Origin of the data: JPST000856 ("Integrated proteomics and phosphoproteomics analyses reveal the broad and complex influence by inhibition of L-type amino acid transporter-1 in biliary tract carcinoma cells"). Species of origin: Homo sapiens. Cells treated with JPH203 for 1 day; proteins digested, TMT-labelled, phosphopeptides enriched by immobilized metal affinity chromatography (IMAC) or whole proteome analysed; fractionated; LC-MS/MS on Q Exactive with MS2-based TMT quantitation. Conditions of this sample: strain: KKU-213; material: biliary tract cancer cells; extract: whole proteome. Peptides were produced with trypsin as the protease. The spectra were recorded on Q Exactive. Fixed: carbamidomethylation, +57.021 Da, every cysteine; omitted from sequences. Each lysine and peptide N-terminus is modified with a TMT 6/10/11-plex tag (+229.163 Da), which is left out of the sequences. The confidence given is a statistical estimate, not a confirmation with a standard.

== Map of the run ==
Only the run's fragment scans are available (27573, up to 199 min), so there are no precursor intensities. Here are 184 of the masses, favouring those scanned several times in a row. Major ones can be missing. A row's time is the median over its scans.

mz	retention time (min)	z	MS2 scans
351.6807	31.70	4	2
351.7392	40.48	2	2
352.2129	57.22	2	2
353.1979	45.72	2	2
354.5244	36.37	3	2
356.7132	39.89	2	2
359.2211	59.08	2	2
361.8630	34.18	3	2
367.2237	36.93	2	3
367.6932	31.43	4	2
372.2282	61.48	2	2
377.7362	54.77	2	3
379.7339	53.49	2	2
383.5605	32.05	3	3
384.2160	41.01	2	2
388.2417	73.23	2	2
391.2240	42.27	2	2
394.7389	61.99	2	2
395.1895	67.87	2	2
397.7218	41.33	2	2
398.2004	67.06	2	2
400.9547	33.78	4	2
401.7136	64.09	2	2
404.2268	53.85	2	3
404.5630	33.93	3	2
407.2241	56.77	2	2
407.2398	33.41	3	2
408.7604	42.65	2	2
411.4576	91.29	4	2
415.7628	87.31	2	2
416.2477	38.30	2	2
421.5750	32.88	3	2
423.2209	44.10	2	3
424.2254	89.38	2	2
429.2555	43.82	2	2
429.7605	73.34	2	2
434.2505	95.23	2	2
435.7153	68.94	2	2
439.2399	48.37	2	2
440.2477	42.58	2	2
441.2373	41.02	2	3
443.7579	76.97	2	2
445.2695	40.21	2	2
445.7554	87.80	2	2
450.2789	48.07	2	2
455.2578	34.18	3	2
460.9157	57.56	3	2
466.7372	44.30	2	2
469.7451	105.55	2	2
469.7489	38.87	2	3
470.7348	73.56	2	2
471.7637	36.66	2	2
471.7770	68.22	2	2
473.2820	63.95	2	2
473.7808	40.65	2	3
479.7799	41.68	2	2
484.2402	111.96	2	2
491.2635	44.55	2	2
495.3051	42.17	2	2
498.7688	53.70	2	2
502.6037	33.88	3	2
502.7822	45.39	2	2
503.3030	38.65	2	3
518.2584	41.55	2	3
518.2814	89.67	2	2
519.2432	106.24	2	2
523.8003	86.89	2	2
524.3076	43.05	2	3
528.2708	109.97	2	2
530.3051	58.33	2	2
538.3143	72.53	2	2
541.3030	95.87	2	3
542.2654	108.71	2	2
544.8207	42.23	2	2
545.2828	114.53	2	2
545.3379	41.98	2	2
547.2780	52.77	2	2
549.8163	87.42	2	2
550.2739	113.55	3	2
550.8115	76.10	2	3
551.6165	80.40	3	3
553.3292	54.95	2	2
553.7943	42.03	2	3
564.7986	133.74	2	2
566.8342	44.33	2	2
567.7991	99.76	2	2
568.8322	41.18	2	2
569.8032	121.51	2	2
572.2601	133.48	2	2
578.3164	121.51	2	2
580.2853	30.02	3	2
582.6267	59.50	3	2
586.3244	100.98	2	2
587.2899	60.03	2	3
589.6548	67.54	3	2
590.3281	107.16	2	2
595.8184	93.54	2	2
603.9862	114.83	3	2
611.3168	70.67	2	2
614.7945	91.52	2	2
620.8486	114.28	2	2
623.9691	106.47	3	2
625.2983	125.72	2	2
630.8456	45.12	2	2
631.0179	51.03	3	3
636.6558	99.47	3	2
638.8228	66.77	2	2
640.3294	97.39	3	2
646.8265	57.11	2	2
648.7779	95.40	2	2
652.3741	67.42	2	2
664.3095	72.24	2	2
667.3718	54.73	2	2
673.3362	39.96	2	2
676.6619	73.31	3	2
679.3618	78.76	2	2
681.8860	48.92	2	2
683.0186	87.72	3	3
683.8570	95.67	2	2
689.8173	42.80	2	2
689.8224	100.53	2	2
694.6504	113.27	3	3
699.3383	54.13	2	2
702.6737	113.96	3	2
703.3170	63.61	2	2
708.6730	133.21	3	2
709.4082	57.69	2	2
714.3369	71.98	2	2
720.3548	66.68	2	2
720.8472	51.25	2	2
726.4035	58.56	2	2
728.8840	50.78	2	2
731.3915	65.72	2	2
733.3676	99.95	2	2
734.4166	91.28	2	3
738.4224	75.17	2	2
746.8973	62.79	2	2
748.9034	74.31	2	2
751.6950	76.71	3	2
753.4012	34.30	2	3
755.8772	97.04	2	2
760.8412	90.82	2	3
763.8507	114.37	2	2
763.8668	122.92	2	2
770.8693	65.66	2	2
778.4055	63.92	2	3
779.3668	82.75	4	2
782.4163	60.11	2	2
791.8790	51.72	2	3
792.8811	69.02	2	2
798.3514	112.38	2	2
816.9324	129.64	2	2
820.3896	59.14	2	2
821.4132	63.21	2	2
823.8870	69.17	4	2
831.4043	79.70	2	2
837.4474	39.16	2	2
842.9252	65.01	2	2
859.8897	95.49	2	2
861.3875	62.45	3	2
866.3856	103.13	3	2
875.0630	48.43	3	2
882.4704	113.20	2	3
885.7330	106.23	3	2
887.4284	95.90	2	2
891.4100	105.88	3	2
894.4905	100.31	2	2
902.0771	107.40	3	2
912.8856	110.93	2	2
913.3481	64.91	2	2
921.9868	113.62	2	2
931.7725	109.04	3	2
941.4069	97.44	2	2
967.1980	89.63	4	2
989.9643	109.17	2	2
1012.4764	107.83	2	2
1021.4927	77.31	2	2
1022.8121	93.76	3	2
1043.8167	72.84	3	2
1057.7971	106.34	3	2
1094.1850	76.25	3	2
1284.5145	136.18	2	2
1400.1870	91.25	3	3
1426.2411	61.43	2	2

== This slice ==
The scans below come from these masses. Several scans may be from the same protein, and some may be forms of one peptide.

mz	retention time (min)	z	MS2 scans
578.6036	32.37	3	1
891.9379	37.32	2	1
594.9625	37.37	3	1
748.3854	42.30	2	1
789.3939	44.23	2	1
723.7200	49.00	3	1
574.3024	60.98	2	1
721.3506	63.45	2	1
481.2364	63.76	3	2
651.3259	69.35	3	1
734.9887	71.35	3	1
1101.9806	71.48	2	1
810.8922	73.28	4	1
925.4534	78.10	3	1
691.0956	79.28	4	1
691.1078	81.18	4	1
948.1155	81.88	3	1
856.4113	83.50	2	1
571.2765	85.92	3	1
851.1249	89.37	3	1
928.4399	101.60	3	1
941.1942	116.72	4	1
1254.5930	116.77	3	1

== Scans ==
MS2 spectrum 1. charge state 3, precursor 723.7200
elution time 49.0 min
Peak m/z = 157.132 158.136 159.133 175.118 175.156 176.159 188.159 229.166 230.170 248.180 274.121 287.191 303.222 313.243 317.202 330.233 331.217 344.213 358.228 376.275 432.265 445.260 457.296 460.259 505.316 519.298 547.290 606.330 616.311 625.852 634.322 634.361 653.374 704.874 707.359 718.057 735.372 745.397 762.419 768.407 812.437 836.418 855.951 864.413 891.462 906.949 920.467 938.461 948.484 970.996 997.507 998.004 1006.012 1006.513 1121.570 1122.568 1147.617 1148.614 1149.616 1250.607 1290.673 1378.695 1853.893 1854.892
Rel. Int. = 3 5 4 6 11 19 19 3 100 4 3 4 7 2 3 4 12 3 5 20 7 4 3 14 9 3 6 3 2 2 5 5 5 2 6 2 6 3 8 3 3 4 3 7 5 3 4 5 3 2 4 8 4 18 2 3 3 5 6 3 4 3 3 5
Peptide matches: {"TESSTEGKEQEEK": "almost certain, 99%"}
Fragment annotation:
intact tag 230.170
y1 376.275
b2 460.259
b1 331.217
y2 505.316
y4 762.419
b6 864.413
a2 432.265
a1 303.222
b5 735.372
b3 547.290
y5 891.462
y3 634.361
b4 634.322
y7++ 653.374
a6 836.418
a3 519.298
y4-NH3 745.397
a4 606.330
b10++ 768.407
b4-H2O 616.311

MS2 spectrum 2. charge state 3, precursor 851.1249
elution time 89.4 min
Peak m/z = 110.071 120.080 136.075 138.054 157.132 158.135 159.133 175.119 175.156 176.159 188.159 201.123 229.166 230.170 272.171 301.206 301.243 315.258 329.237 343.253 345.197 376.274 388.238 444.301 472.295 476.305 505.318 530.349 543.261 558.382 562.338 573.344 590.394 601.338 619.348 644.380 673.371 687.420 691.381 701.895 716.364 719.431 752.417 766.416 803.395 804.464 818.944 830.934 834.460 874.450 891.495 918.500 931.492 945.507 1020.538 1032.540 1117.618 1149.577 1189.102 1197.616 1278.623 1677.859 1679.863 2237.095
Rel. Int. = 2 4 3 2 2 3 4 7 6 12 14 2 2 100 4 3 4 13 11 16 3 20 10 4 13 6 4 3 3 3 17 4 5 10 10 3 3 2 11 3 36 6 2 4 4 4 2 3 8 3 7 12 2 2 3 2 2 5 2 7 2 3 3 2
Peptide matches: {"IEEN(+0.98)SLKEEESIEGEK": "almost certain, 99%"}
Fragment annotation:
intact tag 230.170
b4 716.364
y1 376.274
y3 562.338
b1 343.253
a1 315.258
b2 472.295
y12++ 918.500
y4 691.381
b3 601.338
y6 891.495
y8 1149.577
b5 803.395
y5 804.464
a2 444.301
y2 505.318
b9++ 766.416
a3 573.344
b10++ 830.934
b11++ 874.450
internal SLK 558.382
y4-H2O 673.371
b8++ 701.895
y7 1020.538
y9 1278.623
internal SL 201.123
internal SLKE 687.420

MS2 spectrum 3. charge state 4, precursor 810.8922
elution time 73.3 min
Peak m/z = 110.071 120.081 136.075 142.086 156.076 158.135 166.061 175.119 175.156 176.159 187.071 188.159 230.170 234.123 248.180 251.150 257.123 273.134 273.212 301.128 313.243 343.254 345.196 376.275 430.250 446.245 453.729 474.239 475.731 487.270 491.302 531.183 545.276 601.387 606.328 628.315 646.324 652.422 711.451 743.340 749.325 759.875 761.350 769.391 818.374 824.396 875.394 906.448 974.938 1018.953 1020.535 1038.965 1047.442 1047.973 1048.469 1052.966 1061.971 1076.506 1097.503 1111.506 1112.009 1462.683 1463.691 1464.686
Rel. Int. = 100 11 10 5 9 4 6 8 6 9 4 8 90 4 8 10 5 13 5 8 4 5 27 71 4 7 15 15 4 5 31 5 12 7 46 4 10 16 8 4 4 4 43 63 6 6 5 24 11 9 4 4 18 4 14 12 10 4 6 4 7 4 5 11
Peptide matches: {"DEATDGGGDNKEGEDSSVIHYDDK": "almost certain, 99%"}
Fragment annotation:
imm H 110.071
intact tag 230.170
y1 376.275
y4 769.391
y3 606.328
b5 761.350
y2 491.302
b1 345.196
y5 906.448
b9 1047.442
b2 474.239
y5++ 453.729
internal HY-CO 273.134
b17-H2O++ 1052.966
b3 545.276
b15++ 974.938
internal IH 251.150
imm Y 136.075
b17++ 1061.971
b4 646.324
internal HY 301.128
b18++ isotope 1112.009
a2 446.245
b12++ 824.396
b6 818.374
b7 875.394
internal HYDD 531.183
b5-H2O 743.340
b11++ 759.875
b4-H2O 628.315
internal EG 187.071
b18++ 1111.506

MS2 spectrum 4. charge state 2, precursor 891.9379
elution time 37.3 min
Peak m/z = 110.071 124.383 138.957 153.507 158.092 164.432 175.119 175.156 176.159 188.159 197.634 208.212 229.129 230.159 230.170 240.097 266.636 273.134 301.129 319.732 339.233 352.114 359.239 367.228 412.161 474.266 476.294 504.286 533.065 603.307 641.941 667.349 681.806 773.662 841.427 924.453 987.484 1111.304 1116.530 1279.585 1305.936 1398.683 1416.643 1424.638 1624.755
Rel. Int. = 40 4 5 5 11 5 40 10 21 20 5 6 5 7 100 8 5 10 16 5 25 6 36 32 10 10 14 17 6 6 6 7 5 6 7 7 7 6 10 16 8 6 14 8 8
Peptide matches: {"HHYEQQQEDLAR": "almost certain, 99%"}
Fragment annotation:
intact tag 230.170
y1 175.119
imm H 110.071
y3 359.239
b1 367.228
a1 339.233
b2 504.286
y10 1279.585
internal HY 301.129
y11 1416.643
a2 476.294
y1-NH3 158.092
internal HY-CO 273.134
y4 474.266
y9 1116.530
b9 1424.638
b5 924.453
b3 667.349
y8 987.484
y5 603.307
y2-NH3 229.129

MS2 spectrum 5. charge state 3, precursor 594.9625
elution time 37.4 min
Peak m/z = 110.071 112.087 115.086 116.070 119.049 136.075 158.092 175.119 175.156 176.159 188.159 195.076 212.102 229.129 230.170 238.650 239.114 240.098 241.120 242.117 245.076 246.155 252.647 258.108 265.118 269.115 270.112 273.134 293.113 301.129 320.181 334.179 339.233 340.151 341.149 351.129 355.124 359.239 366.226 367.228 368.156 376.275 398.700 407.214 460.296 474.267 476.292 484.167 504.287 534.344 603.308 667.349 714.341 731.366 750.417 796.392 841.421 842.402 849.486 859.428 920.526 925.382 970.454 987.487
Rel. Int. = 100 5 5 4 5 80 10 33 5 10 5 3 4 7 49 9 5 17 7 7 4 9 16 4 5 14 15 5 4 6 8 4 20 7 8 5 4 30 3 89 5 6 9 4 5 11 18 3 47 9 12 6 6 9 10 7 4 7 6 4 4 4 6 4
The same neutral mass as scan 4, at another charge and at about the same time. Shared peaks include that scan's b1, b2, b3, y1, y3, y4, y5 and y8.
Peptide matches: {"HHYEQQQEDLAR": "almost certain, 99%"}
Fragment annotation:
imm H 110.071
b1 367.228
imm Y 136.075
intact tag 230.170
b2 504.287
y1 175.119
y3 359.239
a1 339.233
a2 476.292
internal EQ-H2O 240.098
b2++ 252.647
y5 603.308
y4 474.267
y1-NH3 158.092
b4++ 398.700
y2 246.155
y6 731.366
b4 796.392
y7-NH3 842.402
y2-NH3 229.129
y8-NH3 970.454
internal HY 301.129
y6-NH3 714.341
b3 667.349
internal HY-CO 273.134
internal YE-CO 265.118
imm R-NH3 112.087
y7 859.428
b3++ 334.179
internal EQ 258.108
y8 987.487
y7-H2O 841.421
internal ED 245.076
internal YE 293.113

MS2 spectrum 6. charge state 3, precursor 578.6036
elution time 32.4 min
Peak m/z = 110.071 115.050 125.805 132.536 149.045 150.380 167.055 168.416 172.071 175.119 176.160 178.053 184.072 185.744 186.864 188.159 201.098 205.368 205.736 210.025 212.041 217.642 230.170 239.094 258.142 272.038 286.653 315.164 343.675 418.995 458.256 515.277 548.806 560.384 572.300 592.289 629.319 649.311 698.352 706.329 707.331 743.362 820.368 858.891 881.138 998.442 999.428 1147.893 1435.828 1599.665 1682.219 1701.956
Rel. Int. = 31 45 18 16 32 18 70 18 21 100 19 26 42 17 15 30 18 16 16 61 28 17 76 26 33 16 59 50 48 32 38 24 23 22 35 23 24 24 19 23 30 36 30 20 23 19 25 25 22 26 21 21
Peptide matches: {"MPNGMY(+79.97)DGSALIR": "less likely, 25%", "MPNGMYDGS(+79.97)ALIR": "less likely, 15%"}
The peaks do not settle the modification site.
Fragment annotation, assuming the first:
y1 175.119
intact tag 230.170
b2 458.256
b3 572.300
b4 629.319

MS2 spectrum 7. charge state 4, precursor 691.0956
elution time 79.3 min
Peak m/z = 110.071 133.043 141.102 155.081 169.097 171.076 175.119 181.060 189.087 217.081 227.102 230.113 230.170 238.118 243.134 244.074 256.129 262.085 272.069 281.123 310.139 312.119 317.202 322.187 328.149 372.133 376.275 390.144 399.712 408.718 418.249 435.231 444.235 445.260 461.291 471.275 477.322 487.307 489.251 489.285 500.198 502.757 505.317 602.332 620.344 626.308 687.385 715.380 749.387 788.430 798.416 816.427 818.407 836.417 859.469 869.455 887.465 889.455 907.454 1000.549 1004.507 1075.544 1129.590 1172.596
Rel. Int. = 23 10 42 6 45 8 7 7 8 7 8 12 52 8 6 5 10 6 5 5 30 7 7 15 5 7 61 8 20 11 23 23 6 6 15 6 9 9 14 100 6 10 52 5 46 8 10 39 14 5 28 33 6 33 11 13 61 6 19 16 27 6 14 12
Peptide matches: {"STAPETAIECTQAPAPASEDEK": "almost certain, 99%"}
Fragment annotation:
b3 489.285
y1 376.275
b7 887.465
intact tag 230.170
y2 505.317
y3 620.344
internal AP 169.097
internal AP-CO 141.102
b5 715.380
b6 816.427
y5 836.417
internal PET-H2O 310.139
b6-H2O 798.416
y7 1004.507
b2 418.249
y6 907.454
b8 1000.549
a3 461.291
y4 749.387
b9 1129.590
b7-H2O 869.455
y9 1172.596
internal TQ 230.113
a7 859.469
imm C(cam) 133.043
y7++ 502.757
a5 687.385
internal PAS 256.129
y2-H2O 487.307
internal PE 227.102
internal PAS-H2O 238.118
internal CTQ 390.144
internal SE-CO 189.087
b1 317.202
internal CTQ-H2O 372.133
internal SE 217.081
internal PASED 500.198
y5-H2O 818.407
internal IE 243.134
internal CT 262.085
b3-H2O 471.275
y8 1075.544
a6 788.430
y3-H2O 602.332
internal PET 328.149
internal CT-H2O 244.074

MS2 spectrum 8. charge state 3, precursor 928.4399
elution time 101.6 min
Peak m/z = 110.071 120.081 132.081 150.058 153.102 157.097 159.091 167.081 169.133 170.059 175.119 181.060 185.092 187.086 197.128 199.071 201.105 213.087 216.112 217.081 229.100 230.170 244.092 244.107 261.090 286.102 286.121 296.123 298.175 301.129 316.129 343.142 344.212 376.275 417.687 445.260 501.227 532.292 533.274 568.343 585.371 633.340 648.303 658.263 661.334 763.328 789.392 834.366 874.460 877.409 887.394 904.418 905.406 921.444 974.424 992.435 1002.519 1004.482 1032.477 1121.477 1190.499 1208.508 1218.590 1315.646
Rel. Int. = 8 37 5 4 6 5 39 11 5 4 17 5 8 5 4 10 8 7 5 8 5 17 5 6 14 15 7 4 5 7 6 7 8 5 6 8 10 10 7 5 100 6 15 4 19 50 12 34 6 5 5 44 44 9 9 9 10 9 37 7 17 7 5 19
Peptide matches: {"SSEDDAASESFLPSEGASSDPVTLR": "almost certain, 99%"}
Fragment annotation:
y5 585.371
b5 763.328
b7 905.406
imm F 120.081
b6 834.366
y13 1315.646
b10-H2O 1190.499
y1 175.119
intact tag 230.170
b4 648.303
internal PS-H2O 167.081
y10 1002.519
internal SE-H2O 199.071
b8-H2O 974.424
b8 992.435
internal SE 217.081
internal PS 185.092
internal DP 213.087
b10 1208.508
b3 533.274
b9 1121.477
y8 874.460
y5-NH3 568.343
internal PS-CO 157.097
internal PV-CO 169.133
b7-H2O 887.394
y12 1218.590
internal LPS 298.175
a7 877.409
internal PV 197.128

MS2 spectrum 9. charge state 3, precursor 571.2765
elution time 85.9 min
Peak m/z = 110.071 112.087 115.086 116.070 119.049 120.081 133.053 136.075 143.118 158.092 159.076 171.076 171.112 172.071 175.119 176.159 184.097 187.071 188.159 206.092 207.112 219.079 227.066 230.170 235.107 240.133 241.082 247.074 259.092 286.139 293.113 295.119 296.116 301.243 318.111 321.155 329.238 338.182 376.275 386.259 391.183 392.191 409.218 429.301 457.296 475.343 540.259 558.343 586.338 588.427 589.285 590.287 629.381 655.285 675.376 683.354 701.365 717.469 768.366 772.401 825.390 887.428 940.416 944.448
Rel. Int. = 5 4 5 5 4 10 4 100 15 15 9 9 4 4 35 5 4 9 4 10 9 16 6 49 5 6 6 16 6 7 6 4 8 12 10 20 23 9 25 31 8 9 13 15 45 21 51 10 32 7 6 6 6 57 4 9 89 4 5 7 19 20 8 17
Peptide matches: {"VGAEDADGIDMAYR": "almost certain, 99%"}
Fragment annotation:
imm Y 136.075
b5 701.365
y5 655.285
y4 540.259
intact tag 230.170
b3 457.296
y1 175.119
b4 586.338
b2 386.259
b1 329.238
b7 887.428
y2-NH3 321.155
y7 825.390
b8 944.448
internal DM-CO 219.079
internal DM 247.074
internal GI-CO 143.118
a3 429.301
y1-NH3 158.092
y3 409.218
a1 301.243
a4 558.343
internal DMA 318.111
internal AY-CO 207.112
y3-NH3 392.191
internal DA 187.071
y2 338.182
b5-H2O 683.354
internal DA-CO 159.076
y8 940.416
b6 772.401
internal DGI 286.139
internal AY 235.107
y6 768.366
internal GI 171.112
imm R-NH3 112.087

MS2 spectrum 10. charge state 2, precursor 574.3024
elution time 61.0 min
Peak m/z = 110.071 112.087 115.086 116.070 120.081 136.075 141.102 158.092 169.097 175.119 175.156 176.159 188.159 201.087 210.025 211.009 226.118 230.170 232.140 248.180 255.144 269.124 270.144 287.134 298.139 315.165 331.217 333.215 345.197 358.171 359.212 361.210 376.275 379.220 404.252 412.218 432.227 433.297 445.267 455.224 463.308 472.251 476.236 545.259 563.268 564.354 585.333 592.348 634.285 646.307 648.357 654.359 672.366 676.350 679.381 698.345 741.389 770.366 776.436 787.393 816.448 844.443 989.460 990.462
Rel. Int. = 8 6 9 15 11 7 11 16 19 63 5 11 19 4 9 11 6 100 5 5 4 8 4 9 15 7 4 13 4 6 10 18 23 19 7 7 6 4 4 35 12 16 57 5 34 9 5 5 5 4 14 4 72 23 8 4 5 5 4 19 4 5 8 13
Peptide matches: {"MN(+0.98)SLPAER": "almost certain, 99%"}
Fragment annotation:
intact tag 230.170
y6 672.366
y1 175.119
b2 476.236
y4-NH3 455.224
b3 563.268
b4 676.350
internal PA 169.097
y7 787.393
b1 361.210
y1-NH3 158.092
y4 472.251
internal PAE 298.139
a4 648.357
a1 333.215
internal PA-CO 141.102
y2-NH3 287.134
imm R-NH3 112.087
y3-NH3 358.171
b3-H2O 545.259
y7-NH3 770.366
y5 585.333
b6 844.443
internal AE 201.087
a6 816.448
y6-H2O 654.359

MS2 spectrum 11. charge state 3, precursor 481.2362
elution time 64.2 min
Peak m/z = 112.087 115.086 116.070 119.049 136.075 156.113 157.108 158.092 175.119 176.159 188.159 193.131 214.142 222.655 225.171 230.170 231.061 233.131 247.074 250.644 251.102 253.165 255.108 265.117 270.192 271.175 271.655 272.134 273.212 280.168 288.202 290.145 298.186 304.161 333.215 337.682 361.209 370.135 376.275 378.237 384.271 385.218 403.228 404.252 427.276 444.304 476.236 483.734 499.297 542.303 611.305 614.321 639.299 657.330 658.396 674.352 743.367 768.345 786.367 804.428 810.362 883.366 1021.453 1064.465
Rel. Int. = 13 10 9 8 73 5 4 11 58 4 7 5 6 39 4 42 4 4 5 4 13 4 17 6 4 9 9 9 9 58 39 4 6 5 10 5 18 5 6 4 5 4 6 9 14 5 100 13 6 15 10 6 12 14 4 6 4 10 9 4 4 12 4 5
Peptide matches: {"MDYEDDRLR": "almost certain, 99%"}
Fragment annotation:
b2 476.236
imm Y 136.075
y4++ 280.168
y1 175.119
intact tag 230.170
y3++ 222.655
y2 288.202
b1 361.209
y4-NH3 542.303
y5-NH3 657.330
y3-NH3 427.276
y7++ 483.734
imm R-NH3 112.087
b3 639.299
b5 883.366
y1-NH3 158.092
b4 768.345
a1 333.215
a3 611.305
y4-NH3++ 271.655
internal DR 272.134
y6-NH3 786.367
y2-NH3 271.175
y5 674.352
y3-NH3++ 214.142
y3 444.304
y5++ 337.682
y8-NH3 1064.465
y1-H2O 157.108
y2-H2O 270.192
internal DRL 385.218
internal DD 231.061

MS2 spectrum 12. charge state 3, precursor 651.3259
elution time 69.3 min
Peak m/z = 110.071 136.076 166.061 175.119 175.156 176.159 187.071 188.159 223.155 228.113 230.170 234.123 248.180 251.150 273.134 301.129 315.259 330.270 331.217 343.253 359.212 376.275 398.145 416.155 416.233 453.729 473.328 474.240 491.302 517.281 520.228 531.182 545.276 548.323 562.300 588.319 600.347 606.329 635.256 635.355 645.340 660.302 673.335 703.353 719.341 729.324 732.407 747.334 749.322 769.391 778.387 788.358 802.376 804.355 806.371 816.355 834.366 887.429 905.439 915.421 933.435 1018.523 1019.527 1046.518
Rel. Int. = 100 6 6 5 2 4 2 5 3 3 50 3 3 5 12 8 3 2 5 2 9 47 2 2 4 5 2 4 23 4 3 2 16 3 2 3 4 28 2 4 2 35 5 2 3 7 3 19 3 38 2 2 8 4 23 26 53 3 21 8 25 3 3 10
Relative to scan 3, this peptide measures about 1288.58 Da lighter. Recurring here: scan 3's y1, y2, y3, y4 and y5++.
Peptide matches: {"EGEDSSVIHYDDK": "almost certain, 99%"}
Fragment annotation:
imm H 110.071
b6 834.366
intact tag 230.170
y1 376.275
y4 769.391
b4 660.302
y3 606.329
b6-H2O 816.355
b7 933.435
y2 491.302
a6 806.371
a7 905.439
b5 747.334
b3 545.276
internal HY-CO 273.134
b8 1046.518
b1 359.212
internal HY 301.129
b7-H2O 915.421
b5-H2O 729.324
imm Y 136.076
y5++ 453.729
internal IH 251.150
a1 331.217
b2 416.233
a3 517.281
y6 1019.527
y3-H2O 588.319
a8 1018.523
internal IH-CO 223.155
a5 719.341
internal HYDD 531.182
internal GE 187.071
internal HYD 416.155

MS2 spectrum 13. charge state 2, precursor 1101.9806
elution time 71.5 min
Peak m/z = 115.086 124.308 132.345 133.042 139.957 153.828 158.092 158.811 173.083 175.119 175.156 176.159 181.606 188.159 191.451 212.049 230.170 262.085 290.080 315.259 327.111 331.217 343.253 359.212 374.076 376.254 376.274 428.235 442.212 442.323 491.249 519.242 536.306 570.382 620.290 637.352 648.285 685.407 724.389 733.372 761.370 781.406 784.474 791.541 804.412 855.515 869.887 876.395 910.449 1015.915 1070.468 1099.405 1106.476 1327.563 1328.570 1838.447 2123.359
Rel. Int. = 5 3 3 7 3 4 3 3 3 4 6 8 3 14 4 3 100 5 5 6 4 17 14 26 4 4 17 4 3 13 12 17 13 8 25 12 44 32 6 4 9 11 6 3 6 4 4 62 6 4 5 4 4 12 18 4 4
Peptide matches: {"ECELDPCCEGSTCK": "almost certain, 99%"}
Fragment annotation:
intact tag 230.170
b5 876.395
b3 648.285
b1 359.212
a3 620.290
y9 isotope 1328.570
b2 519.242
y1 376.274
a1 331.217
y2 536.306
a2 491.249
y9 1327.563
y3 637.352
y5 781.406
b4 761.370
imm C(cam) 133.042
y4 724.389
y6 910.449
internal CE 290.080
internal TC 262.085
a4 733.372

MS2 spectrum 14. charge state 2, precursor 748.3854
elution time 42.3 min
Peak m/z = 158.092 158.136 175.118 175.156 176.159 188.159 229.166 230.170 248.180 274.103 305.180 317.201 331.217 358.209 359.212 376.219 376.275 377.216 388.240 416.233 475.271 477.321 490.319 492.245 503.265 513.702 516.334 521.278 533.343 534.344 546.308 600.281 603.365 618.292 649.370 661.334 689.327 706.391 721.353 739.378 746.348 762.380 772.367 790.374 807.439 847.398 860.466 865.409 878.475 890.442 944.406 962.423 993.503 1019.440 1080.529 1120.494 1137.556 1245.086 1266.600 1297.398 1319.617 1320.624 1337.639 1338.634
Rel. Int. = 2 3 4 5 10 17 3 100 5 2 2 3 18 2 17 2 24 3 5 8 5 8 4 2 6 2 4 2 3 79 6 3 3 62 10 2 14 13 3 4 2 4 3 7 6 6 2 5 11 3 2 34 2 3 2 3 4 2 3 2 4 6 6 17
Peptide matches: {"EGSDATGDGTK": "almost certain, 99%"}
Fragment annotation:
intact tag 230.170
y3 534.344
b4 618.292
b8 962.423
y1 376.275
a1 331.217
b1 359.212
b5 689.327
y5 706.391
y7 878.475
y4 649.370
y2 477.321
b2 416.233
b6 790.374
b3 503.265
y6 807.439
b7 847.398
a3 475.271
a2 388.240
a6 762.380
y10 1137.556
y3-H2O 516.334
prec-H2O++ 739.378
b10 1120.494
b4-H2O 600.281
b6-H2O 772.367
b9 1019.440
y7-H2O 860.466
b8-H2O 944.406
a5 661.334
y8 993.503
y9 1080.529
internal SDA 274.103

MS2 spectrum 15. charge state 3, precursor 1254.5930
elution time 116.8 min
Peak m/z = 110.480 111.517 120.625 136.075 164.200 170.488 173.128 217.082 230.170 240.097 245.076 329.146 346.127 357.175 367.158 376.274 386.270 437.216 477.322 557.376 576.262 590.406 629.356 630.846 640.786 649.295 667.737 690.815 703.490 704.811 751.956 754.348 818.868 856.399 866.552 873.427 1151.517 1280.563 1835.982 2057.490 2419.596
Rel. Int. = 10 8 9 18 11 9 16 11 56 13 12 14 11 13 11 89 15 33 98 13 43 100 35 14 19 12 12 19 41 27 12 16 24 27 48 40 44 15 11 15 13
Peptide matches: {"RQDEDYDEQVEESLQDEDDNDVYILTK": "almost certain, 99%"}
Fragment annotation:
y3 590.406
y2 477.322
y1 376.274
intact tag 230.170
y5 866.552
b7 1151.517
b7++ 576.262
y4 703.490
b5 873.427
b3 629.356
b5++ 437.216
b9++ 704.811
b5-NH3 856.399
b11++ 818.868
b8++ 640.786
imm Y 136.075
b10++ 754.348
b8 1280.563
b1 386.270
internal NDV 329.146
internal EQV 357.175
internal DE 245.076
internal EES 346.127
internal ES 217.082

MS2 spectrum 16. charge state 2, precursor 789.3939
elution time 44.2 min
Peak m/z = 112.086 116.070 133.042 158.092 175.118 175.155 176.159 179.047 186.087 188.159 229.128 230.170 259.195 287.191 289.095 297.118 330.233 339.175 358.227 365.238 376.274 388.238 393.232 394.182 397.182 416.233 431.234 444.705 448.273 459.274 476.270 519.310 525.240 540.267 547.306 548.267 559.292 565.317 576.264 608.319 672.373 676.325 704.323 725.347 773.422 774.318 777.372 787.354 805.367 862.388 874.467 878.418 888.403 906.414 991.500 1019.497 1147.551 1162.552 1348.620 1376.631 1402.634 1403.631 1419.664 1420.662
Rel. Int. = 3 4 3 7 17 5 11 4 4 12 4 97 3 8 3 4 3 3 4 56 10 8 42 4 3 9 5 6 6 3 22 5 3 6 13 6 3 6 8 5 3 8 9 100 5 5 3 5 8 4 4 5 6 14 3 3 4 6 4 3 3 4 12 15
Peptide matches: {"GECQTTIQGQAR": "highly likely, 90%"}
Fragment annotation:
intact tag 230.170
y1 175.118
b6 906.414
b2 416.233
b4 704.323
b1 287.191
a2 388.238
b3 576.264
b5 805.367
a4 676.325
y1-NH3 158.092
b6-H2O 888.403
y10 1162.552
a3 548.267
a6 878.418
y4 431.234
y7 773.422
b5-H2O 787.354
y2-NH3 229.128
y8 874.467
b8 1147.551
y6 672.373
a7 991.500
a5 777.372
a1 259.195
y5 559.292
imm C(cam) 133.042
imm R-NH3 112.086
b7 1019.497

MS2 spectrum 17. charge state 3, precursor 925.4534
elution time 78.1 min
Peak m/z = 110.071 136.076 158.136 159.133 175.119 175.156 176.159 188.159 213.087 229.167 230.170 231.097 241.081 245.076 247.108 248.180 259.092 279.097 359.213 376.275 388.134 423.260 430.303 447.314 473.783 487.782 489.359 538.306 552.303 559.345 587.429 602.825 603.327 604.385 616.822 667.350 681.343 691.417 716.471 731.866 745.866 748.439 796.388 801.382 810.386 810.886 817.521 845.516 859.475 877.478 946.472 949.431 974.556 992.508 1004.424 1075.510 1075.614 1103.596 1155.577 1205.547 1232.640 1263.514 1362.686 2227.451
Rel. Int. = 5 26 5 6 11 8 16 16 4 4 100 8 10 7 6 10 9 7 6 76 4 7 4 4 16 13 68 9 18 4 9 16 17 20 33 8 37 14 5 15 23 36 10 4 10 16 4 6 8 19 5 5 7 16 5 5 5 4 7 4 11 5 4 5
Peptide matches: unknown

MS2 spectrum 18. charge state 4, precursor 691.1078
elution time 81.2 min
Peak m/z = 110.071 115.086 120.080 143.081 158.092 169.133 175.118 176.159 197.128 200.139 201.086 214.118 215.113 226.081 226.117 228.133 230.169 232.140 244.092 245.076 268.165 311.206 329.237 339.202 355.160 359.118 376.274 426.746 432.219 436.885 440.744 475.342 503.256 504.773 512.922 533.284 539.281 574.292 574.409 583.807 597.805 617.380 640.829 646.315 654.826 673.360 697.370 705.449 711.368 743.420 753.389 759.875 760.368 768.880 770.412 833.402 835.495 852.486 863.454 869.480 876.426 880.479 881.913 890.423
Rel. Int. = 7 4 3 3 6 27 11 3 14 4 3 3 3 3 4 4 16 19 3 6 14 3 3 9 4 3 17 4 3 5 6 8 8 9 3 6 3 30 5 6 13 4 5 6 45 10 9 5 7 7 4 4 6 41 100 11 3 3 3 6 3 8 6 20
Peptide matches: {"VREEHQGENLDENLVPVAAAEGR": "almost certain, 99%"}
Fragment annotation:
y8 770.412
b9++ 654.826
b11++ 768.880
y6 574.292
internal VP-CO 169.133
b13++ 890.423
y2 232.140
intact tag 230.169
internal PVA 268.165
internal VP 197.128
b8++ 597.805
y1 175.118
b12++ 833.402
y7 673.360
internal PVAA 339.202
b6++ 504.773
b5 880.479
y5 503.256
b10++ 711.368
imm H 110.071
b4 743.420
y1-NH3 158.092
b5++ 440.744
y9 869.480
b9-NH3++ 646.315
internal DE 245.076
b7++ 533.284
b11-NH3++ 760.368
b13-NH3++ 881.913
b9+++ 436.885
b11-H2O++ 759.875
y8-NH3 753.389
internal NL-CO 200.139
internal NL 228.133
internal AA-CO 115.086
internal EN 244.092
a5 852.486
y2-NH3 215.113
internal AA 143.081
internal EN-H2O 226.081
internal PVAAAE 539.281
y4 432.219
b1 329.237
internal AAA 214.118
b11+++ 512.922
b5-NH3 863.454
internal DEN 359.118
internal AE 201.086

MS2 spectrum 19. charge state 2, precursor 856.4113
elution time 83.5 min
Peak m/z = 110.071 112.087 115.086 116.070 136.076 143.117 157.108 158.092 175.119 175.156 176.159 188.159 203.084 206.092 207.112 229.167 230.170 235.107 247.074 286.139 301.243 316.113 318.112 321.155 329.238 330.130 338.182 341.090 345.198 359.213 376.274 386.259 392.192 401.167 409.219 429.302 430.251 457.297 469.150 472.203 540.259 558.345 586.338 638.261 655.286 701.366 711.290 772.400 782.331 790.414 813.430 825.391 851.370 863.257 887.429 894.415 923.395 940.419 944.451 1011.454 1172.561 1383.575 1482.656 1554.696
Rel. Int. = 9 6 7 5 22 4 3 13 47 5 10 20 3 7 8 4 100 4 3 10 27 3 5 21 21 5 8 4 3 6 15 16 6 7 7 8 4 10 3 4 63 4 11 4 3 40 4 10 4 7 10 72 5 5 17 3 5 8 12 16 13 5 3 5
Same neutral mass as scan 9, at another charge, but 2 min earlier. The peaks in common include that scan's b8, y1, y2, y3, y4, y5, y7 and y8.
Peptide matches: {"VGAEDADGIDMAYR": "almost certain, 99%"}
Fragment annotation:
intact tag 230.170
y7 825.391
y4 540.259
y1 175.119
b5 701.366
a1 301.243
imm Y 136.076
b1 329.238
y2-NH3 321.155
b7 887.429
b2 386.259
y9 1011.454
b10 1172.561
y1-NH3 158.092
b8 944.451
b4 586.338
b3 457.297
b6 772.400
internal DGI 286.139
y8 940.419
y2 338.182
a3 429.302
internal AY-CO 207.112
y3 409.219
internal DGID 401.167
imm R-NH3 112.087
y3-NH3 392.192
y8-NH3 923.395
y13 1383.575
internal DMA 318.112
a4 558.345
y5-NH3 638.261
internal AY 235.107
y5 655.286
internal DM 247.074
internal MA 203.084
y1-H2O 157.108
internal AED 316.113

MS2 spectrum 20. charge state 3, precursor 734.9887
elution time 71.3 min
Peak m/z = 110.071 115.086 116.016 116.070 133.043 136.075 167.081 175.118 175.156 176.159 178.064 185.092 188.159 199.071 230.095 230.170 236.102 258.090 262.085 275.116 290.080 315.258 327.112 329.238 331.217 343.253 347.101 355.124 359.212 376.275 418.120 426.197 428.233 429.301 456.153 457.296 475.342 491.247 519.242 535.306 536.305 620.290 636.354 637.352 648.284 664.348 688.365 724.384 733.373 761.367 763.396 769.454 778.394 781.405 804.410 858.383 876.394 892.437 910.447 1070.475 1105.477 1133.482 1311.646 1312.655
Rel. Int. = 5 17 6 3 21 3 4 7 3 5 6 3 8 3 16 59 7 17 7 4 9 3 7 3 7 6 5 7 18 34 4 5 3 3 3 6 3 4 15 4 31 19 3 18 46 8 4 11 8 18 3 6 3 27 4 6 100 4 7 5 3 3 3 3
Same neutral mass as scan 13, at another charge and at about the same time. Shared peaks include scan 13's b4, b5, y1, y2, y3, y4, y5 and y6.
Peptide matches: {"ECELDPCCEGSTCK": "almost certain, 99%"}
Fragment annotation:
b5 876.394
intact tag 230.170
b3 648.284
y1 376.275
y2 536.305
y5 781.405
imm C(cam) 133.043
a3 620.290
b4 761.367
y3 637.352
b1 359.212
internal PC 258.090
internal PC-CO 230.095
b2 519.242
y4 724.384
internal CE 290.080
a4 733.373
y6 910.447
a1 331.217
internal TC 262.085
b5-H2O 858.383
y7 1070.475
internal CEG 347.101
a2 491.247
internal PCC 418.120
y6-H2O 892.437
y5-H2O 763.396
a7 1105.477
b7 1133.482

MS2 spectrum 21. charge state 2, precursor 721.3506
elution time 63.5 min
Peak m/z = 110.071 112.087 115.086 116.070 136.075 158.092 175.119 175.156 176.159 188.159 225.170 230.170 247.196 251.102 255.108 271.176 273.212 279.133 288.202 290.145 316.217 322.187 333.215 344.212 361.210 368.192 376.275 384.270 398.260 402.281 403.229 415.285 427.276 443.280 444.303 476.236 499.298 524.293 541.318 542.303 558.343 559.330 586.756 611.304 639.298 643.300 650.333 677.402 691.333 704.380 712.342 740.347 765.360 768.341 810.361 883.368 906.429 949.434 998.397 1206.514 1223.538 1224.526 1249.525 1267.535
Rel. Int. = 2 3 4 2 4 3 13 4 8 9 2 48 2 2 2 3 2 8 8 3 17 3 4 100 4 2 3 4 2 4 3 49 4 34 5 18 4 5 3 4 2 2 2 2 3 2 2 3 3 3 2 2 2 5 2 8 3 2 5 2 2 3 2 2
The same neutral mass as scan 11, at another charge. Recurring here: scan 11's b1, b2, b3, b4, b5, y1, y2 and y3.
Peptide matches: {"MDYEDDRLR": "almost certain, 99%"}
Fragment annotation:
intact tag 230.170
b2 476.236
y1 175.119
b5 883.368
y2 288.202
b6 998.397
y3 444.303
b4 768.341
b1 361.210
y4-NH3 542.303
imm Y 136.075
y3-NH3 427.276
a1 333.215
b3 639.298
y1-NH3 158.092
imm R-NH3 112.087
y4-H2O 541.318
y2-NH3 271.176
a4 740.347
a3 611.304
y4 559.330
y7-NH3 949.434
prec-H2O++ 712.342

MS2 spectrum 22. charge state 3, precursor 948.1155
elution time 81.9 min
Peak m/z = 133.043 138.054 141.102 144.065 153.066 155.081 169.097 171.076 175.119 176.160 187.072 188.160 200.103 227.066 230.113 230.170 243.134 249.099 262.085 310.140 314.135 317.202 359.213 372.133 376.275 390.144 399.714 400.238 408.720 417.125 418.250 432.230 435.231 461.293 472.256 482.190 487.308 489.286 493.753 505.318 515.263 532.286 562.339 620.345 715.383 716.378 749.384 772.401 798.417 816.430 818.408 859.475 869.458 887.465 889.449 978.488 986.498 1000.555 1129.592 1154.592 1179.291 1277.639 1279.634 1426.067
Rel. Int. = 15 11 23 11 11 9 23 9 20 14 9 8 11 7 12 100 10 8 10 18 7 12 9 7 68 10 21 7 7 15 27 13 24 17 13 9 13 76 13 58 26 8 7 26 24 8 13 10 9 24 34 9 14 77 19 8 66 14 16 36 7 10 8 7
Peptide matches: {"STAPETAIECTQAPAPAS(+79.97)EDEK via the M+1 peak": "almost certain, 99%"}
Fragment annotation:
intact tag 230.170
b7 887.465
b3 489.286
y1 376.275
y7-H3PO4 986.498
y2 505.318
y9-H3PO4 1154.592
y5-H3PO4 818.408
b2 418.250
y3 620.345
b6 816.430
b5 715.383
internal AP-CO 141.102
internal AP 169.097
y6-H3PO4 889.449
a3 461.293
b9 1129.592
imm C(cam) 133.043
b7-H2O 869.458
b8 1000.555
y2-H2O 487.308
y4 749.384
y7-H3PO4++ 493.753
internal TQ 230.113
b1 317.202
internal QA 200.103
internal CT 262.085
internal CTQ 390.144
internal IE 243.134
a7 859.475
b6-H2O 798.417
b2-H2O 400.238
internal CTQ-H2O 372.133

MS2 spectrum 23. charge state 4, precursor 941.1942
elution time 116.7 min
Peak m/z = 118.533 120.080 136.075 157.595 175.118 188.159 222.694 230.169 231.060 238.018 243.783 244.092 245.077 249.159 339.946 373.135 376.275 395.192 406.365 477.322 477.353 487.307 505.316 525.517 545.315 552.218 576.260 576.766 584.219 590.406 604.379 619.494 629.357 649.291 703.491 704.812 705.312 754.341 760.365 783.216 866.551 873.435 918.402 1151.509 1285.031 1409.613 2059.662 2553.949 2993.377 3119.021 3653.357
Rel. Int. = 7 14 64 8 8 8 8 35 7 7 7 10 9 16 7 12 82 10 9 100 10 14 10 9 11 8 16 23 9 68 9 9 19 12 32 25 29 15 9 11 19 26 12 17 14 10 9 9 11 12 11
The same neutral mass as scan 15, in a different charge state and at about the same time. Shared peaks include that scan's b7++, b9++, b10++, y1, y2, y3, y4 and y5.
Peptide matches: {"RQDEDYDEQVEESLQDEDDNDVYILTK": "highly likely, 90%"}
Fragment annotation:
y2 477.322
y1 376.275
y3 590.406
imm Y 136.075
intact tag 230.169
y4 703.491
b9++ isotope 705.312
b5 873.435
b9++ 704.812
b7++ isotope 576.766
b3 629.357
y5 866.551
b7 1151.509
b7++ 576.260
b2-NH3++ 249.159
b10++ 754.341
b13-NH3++ 918.402
internal QDE 373.135
internal QD 244.092
internal DE 245.077
internal DD 231.060

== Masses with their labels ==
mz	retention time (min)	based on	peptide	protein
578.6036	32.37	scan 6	MPNGMY(+79.97)DGSALIR (only a guess)	CHD4, if the peptide is right
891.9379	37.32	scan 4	HHYEQQQEDLAR	CHD4 (or a close relative)
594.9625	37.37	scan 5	HHYEQQQEDLAR	CHD4 (or a close relative)
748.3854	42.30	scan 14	EGSDATGDGTK	NARS1
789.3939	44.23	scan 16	GECQTTIQGQAR	BAZ2A
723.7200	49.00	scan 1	TESSTEGKEQEEK	MATR3
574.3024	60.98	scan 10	MN(+0.98)SLPAER	NMT1
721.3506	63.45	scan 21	MDYEDDRLR	MATR3
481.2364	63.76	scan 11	MDYEDDRLR	MATR3
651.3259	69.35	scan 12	EGEDSSVIHYDDK	CHD4
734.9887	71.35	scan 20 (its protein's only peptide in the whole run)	ECELDPCCEGSTCK	ADAM9 (rests on one peptide)
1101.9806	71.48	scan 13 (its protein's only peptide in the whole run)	ECELDPCCEGSTCK	ADAM9 (rests on one peptide)
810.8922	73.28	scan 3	DEATDGGGDNKEGEDSSVIHYDDK	CHD4
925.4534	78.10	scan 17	unknown	-
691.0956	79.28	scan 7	STAPETAIECTQAPAPASEDEK	CHD4
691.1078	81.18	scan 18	VREEHQGENLDENLVPVAAAEGR	AMFR
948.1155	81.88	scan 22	STAPETAIECTQAPAPAS(+79.97)EDEK via the M+1 peak	CHD4
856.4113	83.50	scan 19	VGAEDADGIDMAYR	AARS1
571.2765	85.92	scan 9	VGAEDADGIDMAYR	AARS1
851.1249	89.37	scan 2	IEEN(+0.98)SLKEEESIEGEK	CHD4
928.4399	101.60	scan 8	SSEDDAASESFLPSEGASSDPVTLR	AMFR
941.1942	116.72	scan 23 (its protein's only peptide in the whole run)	RQDEDYDEQVEESLQDEDDNDVYILTK	IPO5 (rests on one peptide)
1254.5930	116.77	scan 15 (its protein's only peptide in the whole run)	RQDEDYDEQVEESLQDEDDNDVYILTK	IPO5 (rests on one peptide)

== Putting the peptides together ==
- Scans 1, 11 and 21: 2 peptides of Matrin-3 (MATR3, P43243). These scans cover residues 217-225 and 618-630 of its 847 residues.
- Scans 2, 3, 4, 5, 7, 12 and 22: 5 peptides of Chromodomain-helicase-DNA-binding protein 4 (CHD4, Q14839). These scans cover residues 1229-1252, 1320-1331, 1566-1581 and 1585-1606 of its 1912 residues. 1 of the peptides could also come from a close relative. Scan 6 may belong here too.
- Scans 8 and 18: 2 peptides of E3 ubiquitin-protein ligase AMFR (AMFR, Q9UKV5). These scans cover residues 390-412 and 601-625 of its 643 residues.